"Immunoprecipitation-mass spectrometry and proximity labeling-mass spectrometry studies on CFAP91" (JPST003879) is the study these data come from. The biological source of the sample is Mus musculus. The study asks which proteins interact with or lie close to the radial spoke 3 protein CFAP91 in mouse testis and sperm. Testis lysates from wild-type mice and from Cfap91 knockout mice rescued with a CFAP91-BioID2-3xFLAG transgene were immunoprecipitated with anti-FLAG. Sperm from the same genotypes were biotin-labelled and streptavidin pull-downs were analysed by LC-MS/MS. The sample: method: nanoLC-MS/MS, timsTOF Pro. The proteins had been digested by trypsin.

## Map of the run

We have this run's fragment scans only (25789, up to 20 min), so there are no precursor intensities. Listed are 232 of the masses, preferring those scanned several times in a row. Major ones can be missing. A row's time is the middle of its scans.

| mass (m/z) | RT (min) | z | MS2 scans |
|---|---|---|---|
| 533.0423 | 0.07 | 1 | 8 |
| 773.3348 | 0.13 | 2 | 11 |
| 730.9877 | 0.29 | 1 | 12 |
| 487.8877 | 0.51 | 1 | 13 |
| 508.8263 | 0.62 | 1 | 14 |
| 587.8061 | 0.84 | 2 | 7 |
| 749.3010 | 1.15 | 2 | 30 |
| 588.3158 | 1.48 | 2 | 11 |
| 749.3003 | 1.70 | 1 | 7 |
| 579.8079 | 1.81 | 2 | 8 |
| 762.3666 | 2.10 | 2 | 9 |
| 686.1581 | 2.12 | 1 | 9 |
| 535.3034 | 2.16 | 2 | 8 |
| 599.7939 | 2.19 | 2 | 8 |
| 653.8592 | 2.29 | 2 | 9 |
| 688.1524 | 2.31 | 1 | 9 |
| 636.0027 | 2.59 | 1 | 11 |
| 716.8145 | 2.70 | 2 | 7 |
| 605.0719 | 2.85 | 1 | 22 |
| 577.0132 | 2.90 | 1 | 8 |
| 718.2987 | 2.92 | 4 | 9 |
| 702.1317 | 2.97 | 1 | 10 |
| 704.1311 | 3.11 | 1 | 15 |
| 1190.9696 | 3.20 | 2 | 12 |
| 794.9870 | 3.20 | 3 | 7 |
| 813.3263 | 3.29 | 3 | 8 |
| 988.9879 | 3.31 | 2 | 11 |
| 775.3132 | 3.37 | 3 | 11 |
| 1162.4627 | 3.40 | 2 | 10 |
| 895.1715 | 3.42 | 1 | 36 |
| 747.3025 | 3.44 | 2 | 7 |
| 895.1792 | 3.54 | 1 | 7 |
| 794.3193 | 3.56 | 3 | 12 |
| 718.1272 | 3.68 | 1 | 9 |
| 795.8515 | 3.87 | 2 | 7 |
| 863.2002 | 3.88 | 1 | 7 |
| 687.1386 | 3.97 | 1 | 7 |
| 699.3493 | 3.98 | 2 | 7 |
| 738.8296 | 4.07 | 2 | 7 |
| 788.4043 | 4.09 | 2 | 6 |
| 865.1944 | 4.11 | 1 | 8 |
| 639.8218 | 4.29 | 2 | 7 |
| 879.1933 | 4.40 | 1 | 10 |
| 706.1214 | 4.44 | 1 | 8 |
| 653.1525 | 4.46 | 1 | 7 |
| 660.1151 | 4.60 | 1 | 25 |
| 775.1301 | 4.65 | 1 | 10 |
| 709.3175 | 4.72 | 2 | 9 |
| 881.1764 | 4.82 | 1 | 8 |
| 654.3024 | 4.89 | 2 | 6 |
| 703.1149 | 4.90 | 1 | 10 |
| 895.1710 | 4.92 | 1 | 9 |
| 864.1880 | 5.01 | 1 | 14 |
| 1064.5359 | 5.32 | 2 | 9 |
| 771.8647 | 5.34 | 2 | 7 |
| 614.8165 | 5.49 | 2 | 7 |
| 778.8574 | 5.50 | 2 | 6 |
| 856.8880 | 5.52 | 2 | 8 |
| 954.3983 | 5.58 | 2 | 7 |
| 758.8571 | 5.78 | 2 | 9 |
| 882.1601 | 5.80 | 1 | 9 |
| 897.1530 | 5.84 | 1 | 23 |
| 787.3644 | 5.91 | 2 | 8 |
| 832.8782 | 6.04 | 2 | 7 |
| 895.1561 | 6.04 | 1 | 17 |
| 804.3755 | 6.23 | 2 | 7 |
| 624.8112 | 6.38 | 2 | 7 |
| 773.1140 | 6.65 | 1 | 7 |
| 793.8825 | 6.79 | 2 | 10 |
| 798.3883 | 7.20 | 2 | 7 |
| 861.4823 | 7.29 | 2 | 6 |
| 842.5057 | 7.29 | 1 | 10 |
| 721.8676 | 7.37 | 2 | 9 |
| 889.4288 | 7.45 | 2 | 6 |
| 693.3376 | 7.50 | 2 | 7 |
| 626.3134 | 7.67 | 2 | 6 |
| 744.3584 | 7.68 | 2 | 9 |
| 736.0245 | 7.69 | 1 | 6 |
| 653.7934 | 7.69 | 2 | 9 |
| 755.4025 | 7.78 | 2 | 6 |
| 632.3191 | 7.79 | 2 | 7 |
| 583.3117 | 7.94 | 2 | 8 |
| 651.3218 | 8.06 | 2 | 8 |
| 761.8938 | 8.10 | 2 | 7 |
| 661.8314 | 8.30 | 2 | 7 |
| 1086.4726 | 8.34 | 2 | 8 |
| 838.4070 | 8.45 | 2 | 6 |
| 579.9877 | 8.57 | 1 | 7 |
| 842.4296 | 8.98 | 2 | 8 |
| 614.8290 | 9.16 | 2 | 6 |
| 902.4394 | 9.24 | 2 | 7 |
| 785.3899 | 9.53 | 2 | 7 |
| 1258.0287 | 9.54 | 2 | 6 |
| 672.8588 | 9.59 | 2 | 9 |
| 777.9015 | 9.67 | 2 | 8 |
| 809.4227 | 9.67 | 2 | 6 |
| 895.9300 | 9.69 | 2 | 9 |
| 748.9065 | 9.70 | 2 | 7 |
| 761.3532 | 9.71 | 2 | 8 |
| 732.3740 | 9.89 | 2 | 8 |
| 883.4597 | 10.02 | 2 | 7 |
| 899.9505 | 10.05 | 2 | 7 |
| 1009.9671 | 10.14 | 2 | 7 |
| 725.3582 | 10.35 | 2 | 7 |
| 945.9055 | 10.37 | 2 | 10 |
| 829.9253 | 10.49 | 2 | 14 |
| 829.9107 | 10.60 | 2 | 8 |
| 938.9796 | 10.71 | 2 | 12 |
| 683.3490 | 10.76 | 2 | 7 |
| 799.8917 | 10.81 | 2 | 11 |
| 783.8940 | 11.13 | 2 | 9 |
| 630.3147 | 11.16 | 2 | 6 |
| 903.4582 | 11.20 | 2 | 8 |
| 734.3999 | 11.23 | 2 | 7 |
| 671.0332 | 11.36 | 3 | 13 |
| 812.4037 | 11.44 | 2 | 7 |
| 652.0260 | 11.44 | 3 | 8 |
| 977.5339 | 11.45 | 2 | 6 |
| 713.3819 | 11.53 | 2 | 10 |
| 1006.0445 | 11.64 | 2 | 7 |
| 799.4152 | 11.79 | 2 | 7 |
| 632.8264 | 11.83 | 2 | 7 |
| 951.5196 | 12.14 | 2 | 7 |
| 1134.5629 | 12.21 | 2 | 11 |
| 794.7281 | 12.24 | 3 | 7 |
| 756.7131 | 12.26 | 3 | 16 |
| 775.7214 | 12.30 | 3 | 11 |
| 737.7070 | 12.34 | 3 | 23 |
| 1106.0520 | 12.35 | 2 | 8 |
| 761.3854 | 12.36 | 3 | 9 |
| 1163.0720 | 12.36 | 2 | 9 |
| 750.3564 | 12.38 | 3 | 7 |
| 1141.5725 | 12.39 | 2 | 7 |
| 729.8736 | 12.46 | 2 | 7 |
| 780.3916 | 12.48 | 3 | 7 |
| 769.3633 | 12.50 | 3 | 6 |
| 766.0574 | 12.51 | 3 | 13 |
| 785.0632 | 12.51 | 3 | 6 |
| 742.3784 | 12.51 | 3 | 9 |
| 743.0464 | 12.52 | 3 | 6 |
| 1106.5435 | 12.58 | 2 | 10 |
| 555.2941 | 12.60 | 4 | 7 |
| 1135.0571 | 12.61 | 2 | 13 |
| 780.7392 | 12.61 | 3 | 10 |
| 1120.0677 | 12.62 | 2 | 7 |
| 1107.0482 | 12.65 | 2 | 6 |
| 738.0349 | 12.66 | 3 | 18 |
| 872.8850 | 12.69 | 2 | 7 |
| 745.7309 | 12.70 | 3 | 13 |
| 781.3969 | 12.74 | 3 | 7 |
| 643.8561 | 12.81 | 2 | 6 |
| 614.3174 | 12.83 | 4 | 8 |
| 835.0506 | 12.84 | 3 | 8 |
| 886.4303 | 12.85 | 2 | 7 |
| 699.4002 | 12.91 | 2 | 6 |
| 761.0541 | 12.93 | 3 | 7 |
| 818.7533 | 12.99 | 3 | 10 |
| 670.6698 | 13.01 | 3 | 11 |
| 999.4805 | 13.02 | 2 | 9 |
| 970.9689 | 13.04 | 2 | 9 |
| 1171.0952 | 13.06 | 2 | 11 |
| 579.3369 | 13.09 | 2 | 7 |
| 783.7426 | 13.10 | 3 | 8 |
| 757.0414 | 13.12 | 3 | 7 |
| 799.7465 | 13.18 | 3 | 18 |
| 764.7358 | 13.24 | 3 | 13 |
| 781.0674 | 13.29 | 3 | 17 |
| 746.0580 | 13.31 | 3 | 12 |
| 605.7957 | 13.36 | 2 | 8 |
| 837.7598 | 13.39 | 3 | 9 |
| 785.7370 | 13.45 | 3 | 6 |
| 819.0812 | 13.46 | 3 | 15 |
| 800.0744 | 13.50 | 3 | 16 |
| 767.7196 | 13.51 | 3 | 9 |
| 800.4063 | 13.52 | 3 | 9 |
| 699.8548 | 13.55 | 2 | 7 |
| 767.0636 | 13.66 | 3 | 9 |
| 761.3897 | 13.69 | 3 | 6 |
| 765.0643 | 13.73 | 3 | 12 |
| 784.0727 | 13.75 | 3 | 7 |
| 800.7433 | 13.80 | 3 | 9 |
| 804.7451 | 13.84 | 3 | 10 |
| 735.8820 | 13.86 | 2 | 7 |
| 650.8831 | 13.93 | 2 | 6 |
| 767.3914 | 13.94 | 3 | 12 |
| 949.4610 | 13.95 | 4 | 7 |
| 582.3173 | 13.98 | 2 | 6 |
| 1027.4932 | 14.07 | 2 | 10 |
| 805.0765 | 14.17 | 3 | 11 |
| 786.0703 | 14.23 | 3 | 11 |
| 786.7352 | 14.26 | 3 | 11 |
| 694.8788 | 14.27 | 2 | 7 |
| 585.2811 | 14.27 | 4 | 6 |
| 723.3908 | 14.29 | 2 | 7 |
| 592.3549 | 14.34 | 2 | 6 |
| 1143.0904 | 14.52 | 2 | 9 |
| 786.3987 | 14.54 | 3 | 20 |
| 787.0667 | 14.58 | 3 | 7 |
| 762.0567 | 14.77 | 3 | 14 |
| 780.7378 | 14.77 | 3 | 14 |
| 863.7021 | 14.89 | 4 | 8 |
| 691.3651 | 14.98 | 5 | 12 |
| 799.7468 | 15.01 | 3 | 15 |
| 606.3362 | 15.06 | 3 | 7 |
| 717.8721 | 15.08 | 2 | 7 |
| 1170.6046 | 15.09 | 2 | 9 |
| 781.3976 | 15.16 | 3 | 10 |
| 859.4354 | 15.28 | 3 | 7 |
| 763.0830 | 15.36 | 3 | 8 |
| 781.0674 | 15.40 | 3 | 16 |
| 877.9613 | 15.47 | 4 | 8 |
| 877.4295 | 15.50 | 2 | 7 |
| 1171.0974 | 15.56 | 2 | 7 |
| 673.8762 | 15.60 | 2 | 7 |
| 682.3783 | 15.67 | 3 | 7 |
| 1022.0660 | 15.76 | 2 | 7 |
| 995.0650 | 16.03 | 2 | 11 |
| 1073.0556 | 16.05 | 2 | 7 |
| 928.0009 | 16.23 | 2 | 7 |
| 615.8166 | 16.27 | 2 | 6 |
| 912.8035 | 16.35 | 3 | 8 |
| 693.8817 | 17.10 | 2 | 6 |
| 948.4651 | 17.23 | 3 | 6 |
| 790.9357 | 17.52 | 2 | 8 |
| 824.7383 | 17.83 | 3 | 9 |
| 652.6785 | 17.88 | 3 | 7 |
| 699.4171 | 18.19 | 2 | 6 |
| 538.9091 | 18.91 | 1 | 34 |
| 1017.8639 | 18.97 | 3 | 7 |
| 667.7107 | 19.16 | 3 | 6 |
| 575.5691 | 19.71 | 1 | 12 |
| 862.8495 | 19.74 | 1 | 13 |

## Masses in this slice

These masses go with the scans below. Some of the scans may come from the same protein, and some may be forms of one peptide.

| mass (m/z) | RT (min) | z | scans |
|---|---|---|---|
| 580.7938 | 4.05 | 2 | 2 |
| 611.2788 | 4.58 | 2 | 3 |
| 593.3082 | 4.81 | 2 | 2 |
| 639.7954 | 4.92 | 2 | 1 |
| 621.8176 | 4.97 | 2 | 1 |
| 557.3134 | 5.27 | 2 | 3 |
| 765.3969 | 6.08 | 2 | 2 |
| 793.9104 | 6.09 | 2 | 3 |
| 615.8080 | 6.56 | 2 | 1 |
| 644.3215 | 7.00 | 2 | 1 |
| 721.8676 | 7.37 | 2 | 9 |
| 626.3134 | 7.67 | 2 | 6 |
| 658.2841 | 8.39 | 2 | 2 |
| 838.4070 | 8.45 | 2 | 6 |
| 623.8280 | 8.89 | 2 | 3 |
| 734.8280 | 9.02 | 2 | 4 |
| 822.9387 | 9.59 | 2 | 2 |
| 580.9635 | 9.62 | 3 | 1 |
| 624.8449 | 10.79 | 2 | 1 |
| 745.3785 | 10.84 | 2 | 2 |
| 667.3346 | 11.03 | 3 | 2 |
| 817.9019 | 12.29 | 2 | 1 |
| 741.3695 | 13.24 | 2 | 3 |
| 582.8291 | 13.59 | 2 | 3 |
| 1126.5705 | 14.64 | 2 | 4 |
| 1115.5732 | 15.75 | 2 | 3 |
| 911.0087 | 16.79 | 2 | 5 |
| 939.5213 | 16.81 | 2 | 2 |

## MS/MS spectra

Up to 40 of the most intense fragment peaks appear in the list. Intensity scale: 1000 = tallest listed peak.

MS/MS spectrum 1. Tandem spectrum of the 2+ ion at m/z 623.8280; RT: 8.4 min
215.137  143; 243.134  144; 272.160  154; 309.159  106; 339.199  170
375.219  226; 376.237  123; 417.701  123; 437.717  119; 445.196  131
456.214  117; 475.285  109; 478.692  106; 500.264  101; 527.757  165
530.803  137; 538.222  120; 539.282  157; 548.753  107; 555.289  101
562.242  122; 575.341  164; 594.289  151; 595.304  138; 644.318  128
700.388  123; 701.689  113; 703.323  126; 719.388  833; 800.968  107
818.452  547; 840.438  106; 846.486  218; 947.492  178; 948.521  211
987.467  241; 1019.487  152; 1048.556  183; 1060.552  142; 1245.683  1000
Match: GELEVGSTVEVK
How sure: 99%
Labelled peaks: 719.39 (y7); 818.45 (y8); 375.22 (y3); 947.49 (y9); 575.34 (y5); 272.16 (a3); 595.30 (y11^2); 530.80 (y10^2)

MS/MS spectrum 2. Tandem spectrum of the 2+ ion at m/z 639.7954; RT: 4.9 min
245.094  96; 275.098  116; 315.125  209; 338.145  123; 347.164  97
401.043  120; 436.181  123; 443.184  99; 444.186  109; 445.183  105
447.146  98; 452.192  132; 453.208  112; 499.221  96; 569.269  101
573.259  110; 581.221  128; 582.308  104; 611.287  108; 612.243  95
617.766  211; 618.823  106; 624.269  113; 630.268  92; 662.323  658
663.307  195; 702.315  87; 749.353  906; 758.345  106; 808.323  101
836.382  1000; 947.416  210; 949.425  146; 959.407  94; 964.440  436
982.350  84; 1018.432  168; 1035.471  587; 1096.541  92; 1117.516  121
Match: [Carbamidomethyl]-DAAQSSPAFGDR
How sure: 35%
Labelled peaks: 836.38 (y8); 749.35 (y7); 662.32 (y6); 1035.47 (y10); 964.44 (y9); 947.42 (y9-17); 315.13 (b3); 443.18 (b4); 347.16 (y3)

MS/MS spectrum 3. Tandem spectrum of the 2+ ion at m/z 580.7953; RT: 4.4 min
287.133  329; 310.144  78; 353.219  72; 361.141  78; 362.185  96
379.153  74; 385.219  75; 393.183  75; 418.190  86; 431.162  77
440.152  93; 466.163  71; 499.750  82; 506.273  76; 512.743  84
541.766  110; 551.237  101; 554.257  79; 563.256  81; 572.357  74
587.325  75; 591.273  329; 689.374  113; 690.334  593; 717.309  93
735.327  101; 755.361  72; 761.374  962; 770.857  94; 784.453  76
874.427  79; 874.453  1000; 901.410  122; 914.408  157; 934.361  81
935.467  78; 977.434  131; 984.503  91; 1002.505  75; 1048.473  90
Match: [Carbamidomethyl]-TQLAVC[Carbamidomethyl]QQR
How sure: 75%
Labelled peaks: 874.45 (y7); 761.37 (y6); 690.33 (y5); 287.13 (b2); 591.27 (y4); 1002.51 (y8)

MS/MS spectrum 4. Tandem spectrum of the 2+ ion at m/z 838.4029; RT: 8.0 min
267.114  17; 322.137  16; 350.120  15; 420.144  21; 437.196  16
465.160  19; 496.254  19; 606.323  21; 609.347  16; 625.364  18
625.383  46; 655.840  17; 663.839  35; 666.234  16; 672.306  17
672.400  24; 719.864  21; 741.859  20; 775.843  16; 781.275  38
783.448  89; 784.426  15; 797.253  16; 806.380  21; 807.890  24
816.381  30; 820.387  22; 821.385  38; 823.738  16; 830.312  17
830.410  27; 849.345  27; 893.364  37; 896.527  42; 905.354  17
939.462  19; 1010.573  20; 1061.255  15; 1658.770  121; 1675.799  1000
Match: [Carbamidomethyl]-YEDSNNLGTSHLLR
How sure: 35%
Labelled peaks: 1675.80 (precursor); 783.45 (y7); 625.38 (y5); 896.53 (y8); 893.36 (b7); 663.84 (y12^2); 606.32 (y11^2); 1010.57 (y9); 465.16 (b3); 666.23 (b5); 322.14 (a2)

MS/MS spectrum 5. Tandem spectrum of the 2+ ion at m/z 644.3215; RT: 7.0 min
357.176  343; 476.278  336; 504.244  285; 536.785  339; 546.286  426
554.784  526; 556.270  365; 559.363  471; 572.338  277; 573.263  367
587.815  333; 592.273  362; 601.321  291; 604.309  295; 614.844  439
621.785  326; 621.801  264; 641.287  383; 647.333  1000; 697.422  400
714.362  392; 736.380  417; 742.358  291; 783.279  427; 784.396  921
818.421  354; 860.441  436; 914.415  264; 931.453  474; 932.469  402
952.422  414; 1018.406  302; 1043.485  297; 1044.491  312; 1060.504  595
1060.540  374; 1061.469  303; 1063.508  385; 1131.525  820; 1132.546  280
Match: [Carbamidomethyl]-VAEFHTELER
How sure: 85%
Labelled peaks: 647.33 (y5); 784.40 (y6); 1131.53 (y9); 1060.50 (y8); 931.45 (y7); 546.29 (y4); 357.18 (b3); 1044.49 (y8-17 M+1); 1043.49 (y8-17); 742.36 (b6); 504.24 (b4)

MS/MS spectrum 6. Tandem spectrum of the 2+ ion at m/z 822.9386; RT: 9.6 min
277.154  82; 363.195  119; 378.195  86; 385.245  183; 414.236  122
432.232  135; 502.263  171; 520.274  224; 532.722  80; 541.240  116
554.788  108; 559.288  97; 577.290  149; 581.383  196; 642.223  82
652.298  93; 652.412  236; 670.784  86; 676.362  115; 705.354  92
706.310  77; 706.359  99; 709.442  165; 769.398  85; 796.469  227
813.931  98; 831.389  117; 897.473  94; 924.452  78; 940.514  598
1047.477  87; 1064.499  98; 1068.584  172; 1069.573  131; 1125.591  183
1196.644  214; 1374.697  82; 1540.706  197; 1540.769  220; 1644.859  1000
Match: YLTAAGQGSSGAPVLPR
How sure: 99%
Labelled peaks: 1644.86 (precursor); 940.51 (y10); 652.41 (y6); 796.47 (y8); 520.27 (b5); 1196.64 (y13); 581.38 (y5); 1125.59 (y12); 1068.58 (y11); 502.26 (b5-18); 709.44 (y7); 577.29 (b6); 831.39 (b9-18); 676.36 (y15-17^2); 554.79 (y12-17^2); 813.93 (precursor-18^2); 1064.50 (b12); 559.29 (b6-18); 705.35 (b7); 1047.48 (b12-17); 378.20 (b3); 277.15 (b2)

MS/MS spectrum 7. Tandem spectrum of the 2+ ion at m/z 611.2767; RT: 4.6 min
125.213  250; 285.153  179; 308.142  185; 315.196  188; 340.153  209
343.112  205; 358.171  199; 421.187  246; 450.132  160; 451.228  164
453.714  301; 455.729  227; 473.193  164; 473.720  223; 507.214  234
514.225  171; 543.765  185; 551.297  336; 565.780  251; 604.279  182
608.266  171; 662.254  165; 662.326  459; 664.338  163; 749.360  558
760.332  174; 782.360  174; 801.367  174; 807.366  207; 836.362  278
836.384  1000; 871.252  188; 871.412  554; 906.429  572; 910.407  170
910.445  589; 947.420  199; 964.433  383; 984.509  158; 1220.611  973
Match: DAAQSSPAFGDR
How sure: 90%
Labelled peaks: 836.38 (y8); 749.36 (y7); 662.33 (y6); 964.43 (y9); 473.72 (y9-18^2); 358.17 (int(AAQS)); 947.42 (y9-17); 473.19 (b5)

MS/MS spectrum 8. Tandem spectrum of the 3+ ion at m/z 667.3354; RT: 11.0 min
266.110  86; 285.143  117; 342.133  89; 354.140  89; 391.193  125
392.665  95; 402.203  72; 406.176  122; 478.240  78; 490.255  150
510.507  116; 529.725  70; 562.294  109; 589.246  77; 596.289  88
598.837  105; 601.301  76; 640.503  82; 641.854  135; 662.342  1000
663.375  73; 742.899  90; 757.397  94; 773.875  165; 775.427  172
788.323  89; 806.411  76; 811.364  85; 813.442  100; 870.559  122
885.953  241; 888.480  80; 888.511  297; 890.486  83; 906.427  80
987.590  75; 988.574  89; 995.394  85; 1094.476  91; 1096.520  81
Match: ETASEAESHAVLLTAVESR
How sure: 99%
Labelled peaks: 662.34 (y6); 888.51 (y8); 775.43 (y7); 490.26 (y4); 641.85 (y12^2); 391.19 (y3); 1094.48 (b11-18); 354.14 (int(ESH)); 995.39 (b10-18); 589.25 (b6); 806.41 (y15^2); 987.59 (y9)

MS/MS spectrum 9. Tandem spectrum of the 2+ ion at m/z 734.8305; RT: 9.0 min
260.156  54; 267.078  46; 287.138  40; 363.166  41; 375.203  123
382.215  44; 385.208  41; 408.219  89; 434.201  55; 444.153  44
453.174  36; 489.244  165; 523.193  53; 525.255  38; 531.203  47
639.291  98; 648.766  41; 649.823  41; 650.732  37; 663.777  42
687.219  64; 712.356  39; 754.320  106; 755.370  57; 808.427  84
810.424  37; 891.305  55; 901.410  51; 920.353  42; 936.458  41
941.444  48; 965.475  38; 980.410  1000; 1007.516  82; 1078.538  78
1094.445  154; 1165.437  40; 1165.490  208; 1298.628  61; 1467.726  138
Match: [Carbamidomethyl]-VFANPEDC[Carbamidomethyl]AGFGK
How sure: 70%
Labelled peaks: 980.41 (y9); 1165.49 (y11); 489.24 (b4); 1094.45 (y10); 375.20 (b3); 754.32 (y7); 639.29 (y6); 408.22 (y4)

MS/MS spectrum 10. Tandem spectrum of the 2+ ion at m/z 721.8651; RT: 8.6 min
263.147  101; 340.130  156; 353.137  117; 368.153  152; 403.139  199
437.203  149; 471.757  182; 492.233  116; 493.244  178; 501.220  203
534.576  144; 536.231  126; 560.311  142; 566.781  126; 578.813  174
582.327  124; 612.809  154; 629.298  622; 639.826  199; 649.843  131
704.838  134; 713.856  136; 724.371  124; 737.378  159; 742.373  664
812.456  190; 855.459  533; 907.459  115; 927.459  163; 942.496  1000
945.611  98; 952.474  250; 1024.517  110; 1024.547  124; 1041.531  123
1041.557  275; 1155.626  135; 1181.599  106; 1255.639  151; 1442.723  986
Match: [Acetyl]-SASNVSLLHETSR
How sure: 99%
Labelled peaks: 942.50 (y8); 1442.72 (precursor); 742.37 (y6); 629.30 (y5); 855.46 (y7); 1041.56 (y9); 501.22 (b5); 471.76 (y8^2); 612.81 (y11-18^2); 368.15 (int(HET)); 1155.63 (y10); 724.37 (y6-18); 1024.55 (y9-17); 492.23 (y4); 1181.60 (b11)

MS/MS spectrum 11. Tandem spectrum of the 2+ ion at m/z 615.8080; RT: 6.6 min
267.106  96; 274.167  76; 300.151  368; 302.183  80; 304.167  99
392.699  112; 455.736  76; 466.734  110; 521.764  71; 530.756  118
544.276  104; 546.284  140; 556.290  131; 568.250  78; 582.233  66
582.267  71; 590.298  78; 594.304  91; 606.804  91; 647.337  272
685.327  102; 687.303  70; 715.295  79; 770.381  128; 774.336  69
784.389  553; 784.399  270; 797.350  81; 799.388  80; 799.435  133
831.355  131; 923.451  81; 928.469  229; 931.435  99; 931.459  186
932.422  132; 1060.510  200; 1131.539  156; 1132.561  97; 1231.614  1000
Against scan 5, the neutral mass is about 57.03 Da lighter. The peaks in common include that scan's y4, y5, y6, y7, y8 and y9. Moved by the same mass: scan 5's b3 to 300.15, b6 to 685.33.
Match: VAEFHTELER
How sure: 99%
Labelled peaks: 300.15 (b3); 647.34 (y5); 784.40 (y6); 1060.51 (y8); 931.46 (y7); 1131.54 (y9); 546.28 (y4); 530.76 (y8^2); 392.70 (y6^2); 685.33 (b6); 304.17 (y2); 606.80 (precursor-18^2)

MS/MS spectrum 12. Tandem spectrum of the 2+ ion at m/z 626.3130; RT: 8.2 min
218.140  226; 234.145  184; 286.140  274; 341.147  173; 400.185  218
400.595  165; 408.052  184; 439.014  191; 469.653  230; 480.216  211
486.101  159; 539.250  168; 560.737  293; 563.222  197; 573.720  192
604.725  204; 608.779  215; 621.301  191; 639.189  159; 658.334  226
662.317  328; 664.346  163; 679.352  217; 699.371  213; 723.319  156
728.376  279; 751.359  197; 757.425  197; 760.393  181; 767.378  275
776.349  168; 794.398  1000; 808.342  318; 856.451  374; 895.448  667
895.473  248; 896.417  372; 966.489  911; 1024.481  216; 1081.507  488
Match: [Carbamidomethyl]-IDATSASMLASK
How sure: 35%
Labelled peaks: 794.40 (y8); 966.49 (y10); 895.45 (y9); 1081.51 (y11); 286.14 (b2); 234.15 (y2)

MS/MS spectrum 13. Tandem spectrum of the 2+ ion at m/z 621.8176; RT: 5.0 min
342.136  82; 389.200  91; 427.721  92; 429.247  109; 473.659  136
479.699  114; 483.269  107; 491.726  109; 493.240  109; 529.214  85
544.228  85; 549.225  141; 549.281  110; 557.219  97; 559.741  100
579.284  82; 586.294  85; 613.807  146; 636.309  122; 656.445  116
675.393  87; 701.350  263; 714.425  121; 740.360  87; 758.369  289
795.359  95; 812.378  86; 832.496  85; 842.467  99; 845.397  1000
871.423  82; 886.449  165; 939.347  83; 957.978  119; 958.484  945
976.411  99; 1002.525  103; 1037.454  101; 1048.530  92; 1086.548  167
Match: [Carbamidomethyl]-VQLSGPQEAEK
How sure: 85%
Labelled peaks: 845.40 (y8); 958.48 (y9); 758.37 (y7); 701.35 (y6); 1086.55 (y10); 740.36 (y7-18); 586.29 (y5-18)

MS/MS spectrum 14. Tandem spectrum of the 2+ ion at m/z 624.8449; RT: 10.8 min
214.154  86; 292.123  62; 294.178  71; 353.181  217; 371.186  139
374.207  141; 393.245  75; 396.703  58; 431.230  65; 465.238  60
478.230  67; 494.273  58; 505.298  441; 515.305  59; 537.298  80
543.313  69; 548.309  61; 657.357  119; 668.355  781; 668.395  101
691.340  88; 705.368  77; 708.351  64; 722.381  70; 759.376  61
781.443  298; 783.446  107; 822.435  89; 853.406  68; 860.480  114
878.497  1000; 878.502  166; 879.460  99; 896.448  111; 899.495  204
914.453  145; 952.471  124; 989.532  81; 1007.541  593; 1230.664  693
Match: QLEPIYTSLGK
How sure: 99%
Labelled peaks: 878.50 (y8); 668.36 (y6); 1007.54 (y9); 505.30 (y5); 781.44 (y7); 353.18 (b3-18); 914.45 (b8-18); 374.21 (int(PIY)); 371.19 (b3); 860.48 (y8-18); 214.15 (a2); 989.53 (y9-18)

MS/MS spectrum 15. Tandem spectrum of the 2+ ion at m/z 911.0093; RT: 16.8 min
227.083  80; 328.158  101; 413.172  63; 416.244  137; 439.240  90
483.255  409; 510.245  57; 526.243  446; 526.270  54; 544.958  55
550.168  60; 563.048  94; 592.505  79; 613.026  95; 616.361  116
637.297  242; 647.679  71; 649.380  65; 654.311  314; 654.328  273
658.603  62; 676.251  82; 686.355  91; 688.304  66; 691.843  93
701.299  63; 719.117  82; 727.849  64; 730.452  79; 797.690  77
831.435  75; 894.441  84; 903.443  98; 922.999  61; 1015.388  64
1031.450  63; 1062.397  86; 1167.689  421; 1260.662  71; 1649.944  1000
Match: GNPSGIQPDLLISLTAPK
How sure: 90%
Labelled peaks: 1649.94 (y16); 1167.69 (y11); 483.26 (int(PSGIQ)); 654.33 (b7); 637.30 (b7-17); 416.24 (y4); 616.36 (y6); 413.17 (b5); 526.27 (b6)

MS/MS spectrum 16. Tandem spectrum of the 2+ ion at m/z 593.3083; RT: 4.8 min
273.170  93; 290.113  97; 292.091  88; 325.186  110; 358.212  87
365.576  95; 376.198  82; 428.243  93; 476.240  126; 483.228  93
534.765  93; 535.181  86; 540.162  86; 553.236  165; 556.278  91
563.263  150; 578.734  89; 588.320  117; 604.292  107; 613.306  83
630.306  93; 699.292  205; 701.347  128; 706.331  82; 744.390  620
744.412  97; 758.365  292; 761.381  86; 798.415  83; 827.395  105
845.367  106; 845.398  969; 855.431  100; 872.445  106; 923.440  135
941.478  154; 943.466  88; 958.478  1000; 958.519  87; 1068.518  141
Relative to scan 13, the neutral mass is about 57.02 Da lighter. The peaks in common include that scan's y6, y7, y8 and y9.
Match: VQLSGPQEAEK
How sure: 99%
Labelled peaks: 958.48 (y9); 845.40 (y8); 758.37 (y7); 1068.52 (y10-18); 701.35 (y6); 476.24 (y4); 604.29 (y5); 827.40 (y8-18); 534.77 (y10-18^2); 428.24 (b4)

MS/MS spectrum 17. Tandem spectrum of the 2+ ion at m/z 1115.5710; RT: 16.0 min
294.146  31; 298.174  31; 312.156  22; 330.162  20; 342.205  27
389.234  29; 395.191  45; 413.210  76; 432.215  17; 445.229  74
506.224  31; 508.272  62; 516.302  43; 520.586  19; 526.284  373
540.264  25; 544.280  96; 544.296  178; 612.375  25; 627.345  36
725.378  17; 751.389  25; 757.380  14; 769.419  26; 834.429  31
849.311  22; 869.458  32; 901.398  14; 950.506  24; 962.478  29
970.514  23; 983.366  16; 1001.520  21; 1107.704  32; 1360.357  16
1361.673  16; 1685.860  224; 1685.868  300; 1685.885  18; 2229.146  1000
Match: not identified

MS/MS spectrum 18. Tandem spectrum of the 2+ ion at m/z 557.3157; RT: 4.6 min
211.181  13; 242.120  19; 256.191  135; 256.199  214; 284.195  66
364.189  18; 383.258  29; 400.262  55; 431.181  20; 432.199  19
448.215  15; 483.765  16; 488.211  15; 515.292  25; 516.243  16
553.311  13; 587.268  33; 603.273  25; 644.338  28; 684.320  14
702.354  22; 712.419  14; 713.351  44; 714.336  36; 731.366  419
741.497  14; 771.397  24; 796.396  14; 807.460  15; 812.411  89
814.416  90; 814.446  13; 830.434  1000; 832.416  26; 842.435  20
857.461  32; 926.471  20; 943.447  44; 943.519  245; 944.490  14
Match: [Carbamidomethyl]-LIVSEDRPK
How sure: 85%
Labelled peaks: 830.43 (y7); 731.37 (y6); 943.52 (y8); 256.20 (a2); 284.20 (b2); 400.26 (y3); 713.35 (y6-18); 714.34 (y6-17); 644.34 (y5); 515.29 (y4); 488.21 (int(SEDR))

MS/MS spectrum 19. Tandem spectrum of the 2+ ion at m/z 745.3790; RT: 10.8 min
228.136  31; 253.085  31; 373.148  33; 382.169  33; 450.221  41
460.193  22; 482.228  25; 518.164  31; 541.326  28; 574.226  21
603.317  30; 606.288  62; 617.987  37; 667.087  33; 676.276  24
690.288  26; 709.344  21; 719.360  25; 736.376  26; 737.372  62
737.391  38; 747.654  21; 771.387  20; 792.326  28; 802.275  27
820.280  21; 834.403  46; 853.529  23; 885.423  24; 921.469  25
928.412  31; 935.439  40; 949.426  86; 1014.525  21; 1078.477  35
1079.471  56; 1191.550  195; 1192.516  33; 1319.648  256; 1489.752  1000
Match: [Carbamidomethyl]-LKLEDDIEGC[Carbamidomethyl]LK
How sure: 85%
Labelled peaks: 1489.75 (precursor); 1319.65 (y11); 1191.55 (y10); 949.43 (y8); 606.29 (y5); 834.40 (y7); 1078.48 (y9); 541.33 (b4); 736.38 (precursor-18^2); 771.39 (b6)

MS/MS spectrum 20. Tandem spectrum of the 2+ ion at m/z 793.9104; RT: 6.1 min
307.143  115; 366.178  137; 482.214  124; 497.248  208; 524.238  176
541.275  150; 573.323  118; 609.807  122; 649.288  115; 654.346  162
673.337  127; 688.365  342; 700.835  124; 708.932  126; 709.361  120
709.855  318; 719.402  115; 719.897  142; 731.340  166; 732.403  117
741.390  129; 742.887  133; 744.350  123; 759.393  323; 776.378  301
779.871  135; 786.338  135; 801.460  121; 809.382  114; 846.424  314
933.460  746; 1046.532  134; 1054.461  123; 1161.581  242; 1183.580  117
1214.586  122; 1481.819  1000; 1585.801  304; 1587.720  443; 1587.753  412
Match: AVAQGNLSSAD[Carbamidomethyl]VQAAK
How sure: 20%
Close rivals: AVAQGNLSSADVQAAK[Carbamidomethyl], 5%
Labelled peaks for the leading candidate: 933.46 (y9); 688.37 (y6); 759.39 (y7); 846.42 (y8); 524.24 (b6-17); 654.35 (b7); 541.28 (b6); 1046.53 (y10); 741.39 (b8); 673.34 (y13^2); 1054.46 (b11-17)

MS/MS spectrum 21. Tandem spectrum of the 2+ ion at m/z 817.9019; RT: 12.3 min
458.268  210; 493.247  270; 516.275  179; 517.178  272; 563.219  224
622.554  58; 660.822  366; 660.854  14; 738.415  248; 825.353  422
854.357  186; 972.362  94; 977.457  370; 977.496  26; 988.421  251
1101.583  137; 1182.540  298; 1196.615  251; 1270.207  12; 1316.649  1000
Match: no reliable match

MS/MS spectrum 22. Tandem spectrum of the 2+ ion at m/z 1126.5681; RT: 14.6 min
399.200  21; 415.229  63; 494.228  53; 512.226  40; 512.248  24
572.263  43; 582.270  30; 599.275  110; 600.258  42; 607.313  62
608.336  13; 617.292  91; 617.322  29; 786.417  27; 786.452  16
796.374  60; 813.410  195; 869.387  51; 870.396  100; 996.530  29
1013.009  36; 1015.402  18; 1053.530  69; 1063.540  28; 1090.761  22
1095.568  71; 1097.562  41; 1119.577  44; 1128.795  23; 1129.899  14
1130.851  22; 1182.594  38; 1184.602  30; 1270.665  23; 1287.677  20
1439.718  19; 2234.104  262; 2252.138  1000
Match: [Carbamidomethyl]-IGNTSSPVGTVSLIDFSSNTAK
How sure: 35%
Labelled peaks: 2252.14 (precursor); 813.41 (b8); 599.28 (b6-18); 617.29 (b6); 1095.57 (y10); 1053.53 (b11-17); 415.23 (y4-18); 607.31 (y6); 796.37 (b8-17); 869.39 (y8); 600.26 (b6-17); 1182.59 (y11); 1013.01 (y20^2); 512.25 (b5-18); 1270.67 (b13); 1439.72 (y14)

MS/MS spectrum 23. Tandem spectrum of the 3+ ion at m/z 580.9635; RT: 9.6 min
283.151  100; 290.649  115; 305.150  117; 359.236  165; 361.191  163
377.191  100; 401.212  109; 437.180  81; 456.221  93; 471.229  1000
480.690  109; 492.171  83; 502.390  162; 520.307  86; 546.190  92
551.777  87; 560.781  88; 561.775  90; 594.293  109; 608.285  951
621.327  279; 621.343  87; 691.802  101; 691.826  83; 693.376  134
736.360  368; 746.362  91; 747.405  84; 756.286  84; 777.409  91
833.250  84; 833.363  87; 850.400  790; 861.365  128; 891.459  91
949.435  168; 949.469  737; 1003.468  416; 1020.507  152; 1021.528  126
Match: [Carbamidomethyl]-RGEAHLAVNDFDLAR
How sure: 60%
Close rivals: RGE[Carbamidomethyl]AHLAVNDFDLAR, 5%
Labelled peaks for the leading candidate: 471.23 (b4); 608.29 (b5); 850.40 (y7); 949.47 (y8); 1003.47 (y9-17); 736.36 (y6); 359.24 (y3); 361.19 (b6^2); 1020.51 (y9); 560.78 (b10^2); 621.34 (y5); 551.78 (b10-18^2); 833.36 (y7-17); 492.17 (int(NDFD)); 691.83 (b12^2)

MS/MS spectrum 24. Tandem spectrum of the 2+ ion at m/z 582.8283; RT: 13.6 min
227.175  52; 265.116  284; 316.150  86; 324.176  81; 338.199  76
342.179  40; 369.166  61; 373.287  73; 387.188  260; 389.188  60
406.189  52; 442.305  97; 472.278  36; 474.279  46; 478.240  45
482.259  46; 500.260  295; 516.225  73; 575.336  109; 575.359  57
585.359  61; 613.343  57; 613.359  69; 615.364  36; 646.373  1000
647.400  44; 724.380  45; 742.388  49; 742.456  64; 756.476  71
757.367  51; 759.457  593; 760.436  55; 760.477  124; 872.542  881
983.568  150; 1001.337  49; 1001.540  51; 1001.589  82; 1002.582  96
Match: YEIIASDLLK
How sure: 99%
Labelled peaks: 646.37 (y6); 872.54 (y8); 759.46 (y7); 265.12 (a2); 387.19 (int(IASD)); 983.57 (y9-18); 575.34 (y5); 316.15 (int(SDL)); 1001.59 (y9); 227.18 (int(II))

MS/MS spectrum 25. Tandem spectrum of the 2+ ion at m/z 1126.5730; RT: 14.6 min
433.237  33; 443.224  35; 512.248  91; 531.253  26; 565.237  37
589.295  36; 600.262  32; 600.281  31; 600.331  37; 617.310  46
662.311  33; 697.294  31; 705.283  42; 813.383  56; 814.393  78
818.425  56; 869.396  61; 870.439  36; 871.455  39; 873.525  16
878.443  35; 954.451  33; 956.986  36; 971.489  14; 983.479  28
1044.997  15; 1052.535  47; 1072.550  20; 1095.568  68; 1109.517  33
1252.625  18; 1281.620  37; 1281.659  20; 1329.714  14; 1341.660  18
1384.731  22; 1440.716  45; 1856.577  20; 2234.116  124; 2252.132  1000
Match: [Carbamidomethyl]-IGNTSSPVGTVSLIDFSSNTAK
How sure: 35%
Labelled peaks: 2252.13 (precursor); 512.25 (b5-18); 1095.57 (y10); 869.40 (y8); 818.43 (y16^2); 1052.54 (b11-18); 870.44 (b9); 589.30 (y6-18); 443.22 (b4); 433.24 (y4); 954.45 (b10-17); 600.26 (b6-17); 1281.66 (y12); 971.49 (b10)

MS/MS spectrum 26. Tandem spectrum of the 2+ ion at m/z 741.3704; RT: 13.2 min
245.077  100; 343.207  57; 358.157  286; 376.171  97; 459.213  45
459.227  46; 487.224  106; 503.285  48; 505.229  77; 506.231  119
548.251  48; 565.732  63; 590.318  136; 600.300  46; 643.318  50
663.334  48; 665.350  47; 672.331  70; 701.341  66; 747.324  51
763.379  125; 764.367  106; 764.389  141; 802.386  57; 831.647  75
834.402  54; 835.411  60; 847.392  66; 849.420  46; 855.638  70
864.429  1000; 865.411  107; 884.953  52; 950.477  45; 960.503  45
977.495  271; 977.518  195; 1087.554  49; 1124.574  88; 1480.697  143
Match: EDIFLTTIDTGEK
How sure: 90%
Labelled peaks: 864.43 (y8); 358.16 (b3); 977.52 (y9); 763.38 (y7); 487.22 (b4-18); 245.08 (b2); 1124.57 (y10); 505.23 (b4); 847.39 (y8-17); 701.34 (b6-18); 802.39 (b7-18); 600.30 (b5-18); 960.50 (y9-17)

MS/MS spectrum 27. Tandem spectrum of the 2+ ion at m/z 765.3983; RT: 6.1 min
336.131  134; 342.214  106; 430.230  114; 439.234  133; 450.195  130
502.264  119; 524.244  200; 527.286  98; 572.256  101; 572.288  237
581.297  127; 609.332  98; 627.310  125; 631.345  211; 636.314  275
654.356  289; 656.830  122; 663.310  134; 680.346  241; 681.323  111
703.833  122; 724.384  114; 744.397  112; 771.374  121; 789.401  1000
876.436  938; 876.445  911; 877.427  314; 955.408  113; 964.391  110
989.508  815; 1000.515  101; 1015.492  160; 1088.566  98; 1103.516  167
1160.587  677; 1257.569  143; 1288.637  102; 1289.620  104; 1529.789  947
Match: AVAQGNLSSADVQAAK
How sure: 90%
Labelled peaks: 789.40 (y8); 1529.79 (precursor); 876.45 (y9); 989.51 (y10); 1160.59 (y12); 654.36 (b7); 636.31 (y13-17^2); 680.35 (y14^2); 572.29 (y12-17^2); 631.35 (y6); 524.24 (b6-17); 1288.64 (y13)

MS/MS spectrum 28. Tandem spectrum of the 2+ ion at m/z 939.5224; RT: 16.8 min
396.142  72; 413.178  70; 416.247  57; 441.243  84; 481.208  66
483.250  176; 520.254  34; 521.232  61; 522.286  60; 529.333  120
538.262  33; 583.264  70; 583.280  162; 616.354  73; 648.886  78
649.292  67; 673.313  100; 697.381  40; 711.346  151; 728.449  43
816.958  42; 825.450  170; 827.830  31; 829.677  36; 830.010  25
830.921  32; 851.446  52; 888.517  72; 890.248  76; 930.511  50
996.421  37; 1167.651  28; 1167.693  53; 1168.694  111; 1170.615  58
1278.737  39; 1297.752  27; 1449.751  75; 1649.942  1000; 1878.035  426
Match: [Carbamidomethyl]-GNPSGIQPDLLISLTAPK
How sure: 40%
Labelled peaks: 1649.94 (y16); 1878.04 (precursor); 583.28 (b6); 711.35 (b7); 529.33 (y5); 413.18 (b4); 416.25 (y4); 1167.69 (y11); 930.51 (precursor-18^2); 816.96 (y16-17^2); 1278.74 (y12-17)

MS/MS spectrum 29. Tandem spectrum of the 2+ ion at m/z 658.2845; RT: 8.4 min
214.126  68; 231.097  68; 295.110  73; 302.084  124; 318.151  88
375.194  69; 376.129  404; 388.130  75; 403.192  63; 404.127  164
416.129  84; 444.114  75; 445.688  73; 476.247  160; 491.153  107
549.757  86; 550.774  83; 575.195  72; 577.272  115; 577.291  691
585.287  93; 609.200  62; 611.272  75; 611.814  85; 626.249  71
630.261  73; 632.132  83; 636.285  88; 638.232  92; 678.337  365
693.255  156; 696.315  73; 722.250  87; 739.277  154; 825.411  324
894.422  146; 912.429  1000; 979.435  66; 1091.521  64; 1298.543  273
Match: AGSC[Carbamidomethyl]ETSFTEAR
How sure: 90%
Labelled peaks: 376.13 (b4); 476.25 (y4); 693.26 (b7); 375.19 (y3)

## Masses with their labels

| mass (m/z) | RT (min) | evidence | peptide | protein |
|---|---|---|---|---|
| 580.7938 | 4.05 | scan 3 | [Carbamidomethyl]-TQLAVC[Carbamidomethyl]QQR (uncertain) | Fkbp4, if the peptide is right |
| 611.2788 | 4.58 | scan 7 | DAAQSSPAFGDR | Alad |
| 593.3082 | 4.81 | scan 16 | VQLSGPQEAEK | Cops3 |
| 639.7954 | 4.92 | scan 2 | [Carbamidomethyl]-DAAQSSPAFGDR (only a guess) | Alad, if the peptide is right |
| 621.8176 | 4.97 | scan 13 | [Carbamidomethyl]-VQLSGPQEAEK | Cops3 |
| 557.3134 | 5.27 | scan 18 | [Carbamidomethyl]-LIVSEDRPK | Cabs1 |
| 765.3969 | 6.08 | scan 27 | AVAQGNLSSADVQAAK | Uqcrc2 |
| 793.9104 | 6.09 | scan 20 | AVAQGNLSSAD[Carbamidomethyl]VQAAK (only a guess) | Uqcrc2, if the peptide is right |
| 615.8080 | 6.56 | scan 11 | VAEFHTELER | Psmd8 |
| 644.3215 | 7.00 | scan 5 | [Carbamidomethyl]-VAEFHTELER | Psmd8 |
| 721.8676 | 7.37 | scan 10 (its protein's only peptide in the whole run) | [Acetyl]-SASNVSLLHETSR | Slc25a21 (rests on one peptide) |
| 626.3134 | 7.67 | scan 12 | [Carbamidomethyl]-IDATSASMLASK (only a guess) | Pdia4, if the peptide is right |
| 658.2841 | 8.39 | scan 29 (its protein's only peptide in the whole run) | AGSC[Carbamidomethyl]ETSFTEAR | Syndig1l (rests on one peptide) |
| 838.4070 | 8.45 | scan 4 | [Carbamidomethyl]-YEDSNNLGTSHLLR (only a guess) | Uqcrc2, if the peptide is right |
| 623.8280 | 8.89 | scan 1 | GELEVGSTVEVK | Tdrd6 |
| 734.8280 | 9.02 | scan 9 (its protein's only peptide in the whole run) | [Carbamidomethyl]-VFANPEDC[Carbamidomethyl]AGFGK (uncertain) | Mgst1, if the peptide is right (rests on one peptide) |
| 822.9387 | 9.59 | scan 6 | YLTAAGQGSSGAPVLPR | Tdrd6 |
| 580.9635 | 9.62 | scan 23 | [Carbamidomethyl]-RGEAHLAVNDFDLAR (uncertain) | Fkbp4, if the peptide is right |
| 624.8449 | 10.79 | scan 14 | QLEPIYTSLGK | Pdia4 |
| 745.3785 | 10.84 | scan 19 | [Carbamidomethyl]-LKLEDDIEGC[Carbamidomethyl]LK | Cabs1 |
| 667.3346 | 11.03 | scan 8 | ETASEAESHAVLLTAVESR | Cabs1 |
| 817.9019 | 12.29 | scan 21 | not assigned | - |
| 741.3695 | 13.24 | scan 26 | EDIFLTTIDTGEK | Cabs1 |
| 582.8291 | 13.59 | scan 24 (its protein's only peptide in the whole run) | YEIIASDLLK | Ugt1a6 (rests on one peptide) |
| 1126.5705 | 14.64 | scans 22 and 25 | [Carbamidomethyl]-IGNTSSPVGTVSLIDFSSNTAK (only a guess) | Cabs1, if the peptide is right |
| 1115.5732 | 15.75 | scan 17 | not assigned | - |
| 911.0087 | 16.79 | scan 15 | GNPSGIQPDLLISLTAPK | Naxe |
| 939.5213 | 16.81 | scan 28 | [Carbamidomethyl]-GNPSGIQPDLLISLTAPK (only a guess) | Naxe, if the peptide is right |

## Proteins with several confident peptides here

- Scans 1 and 6: 2 peptides of Tudor domain-containing protein 6 (Tdrd6, P61407). These scans cover residues 212-228 and 769-780 of its 2134 residues.
- Scans 8, 18, 19 and 26: 4 peptides of Calcium-binding and spermatid-specific protein 1 (Cabs1, Q8C633). These scans cover residues 74-85, 140-152, 239-247 and 297-315 of its 391 residues. Scans 22 and 25 may belong here too.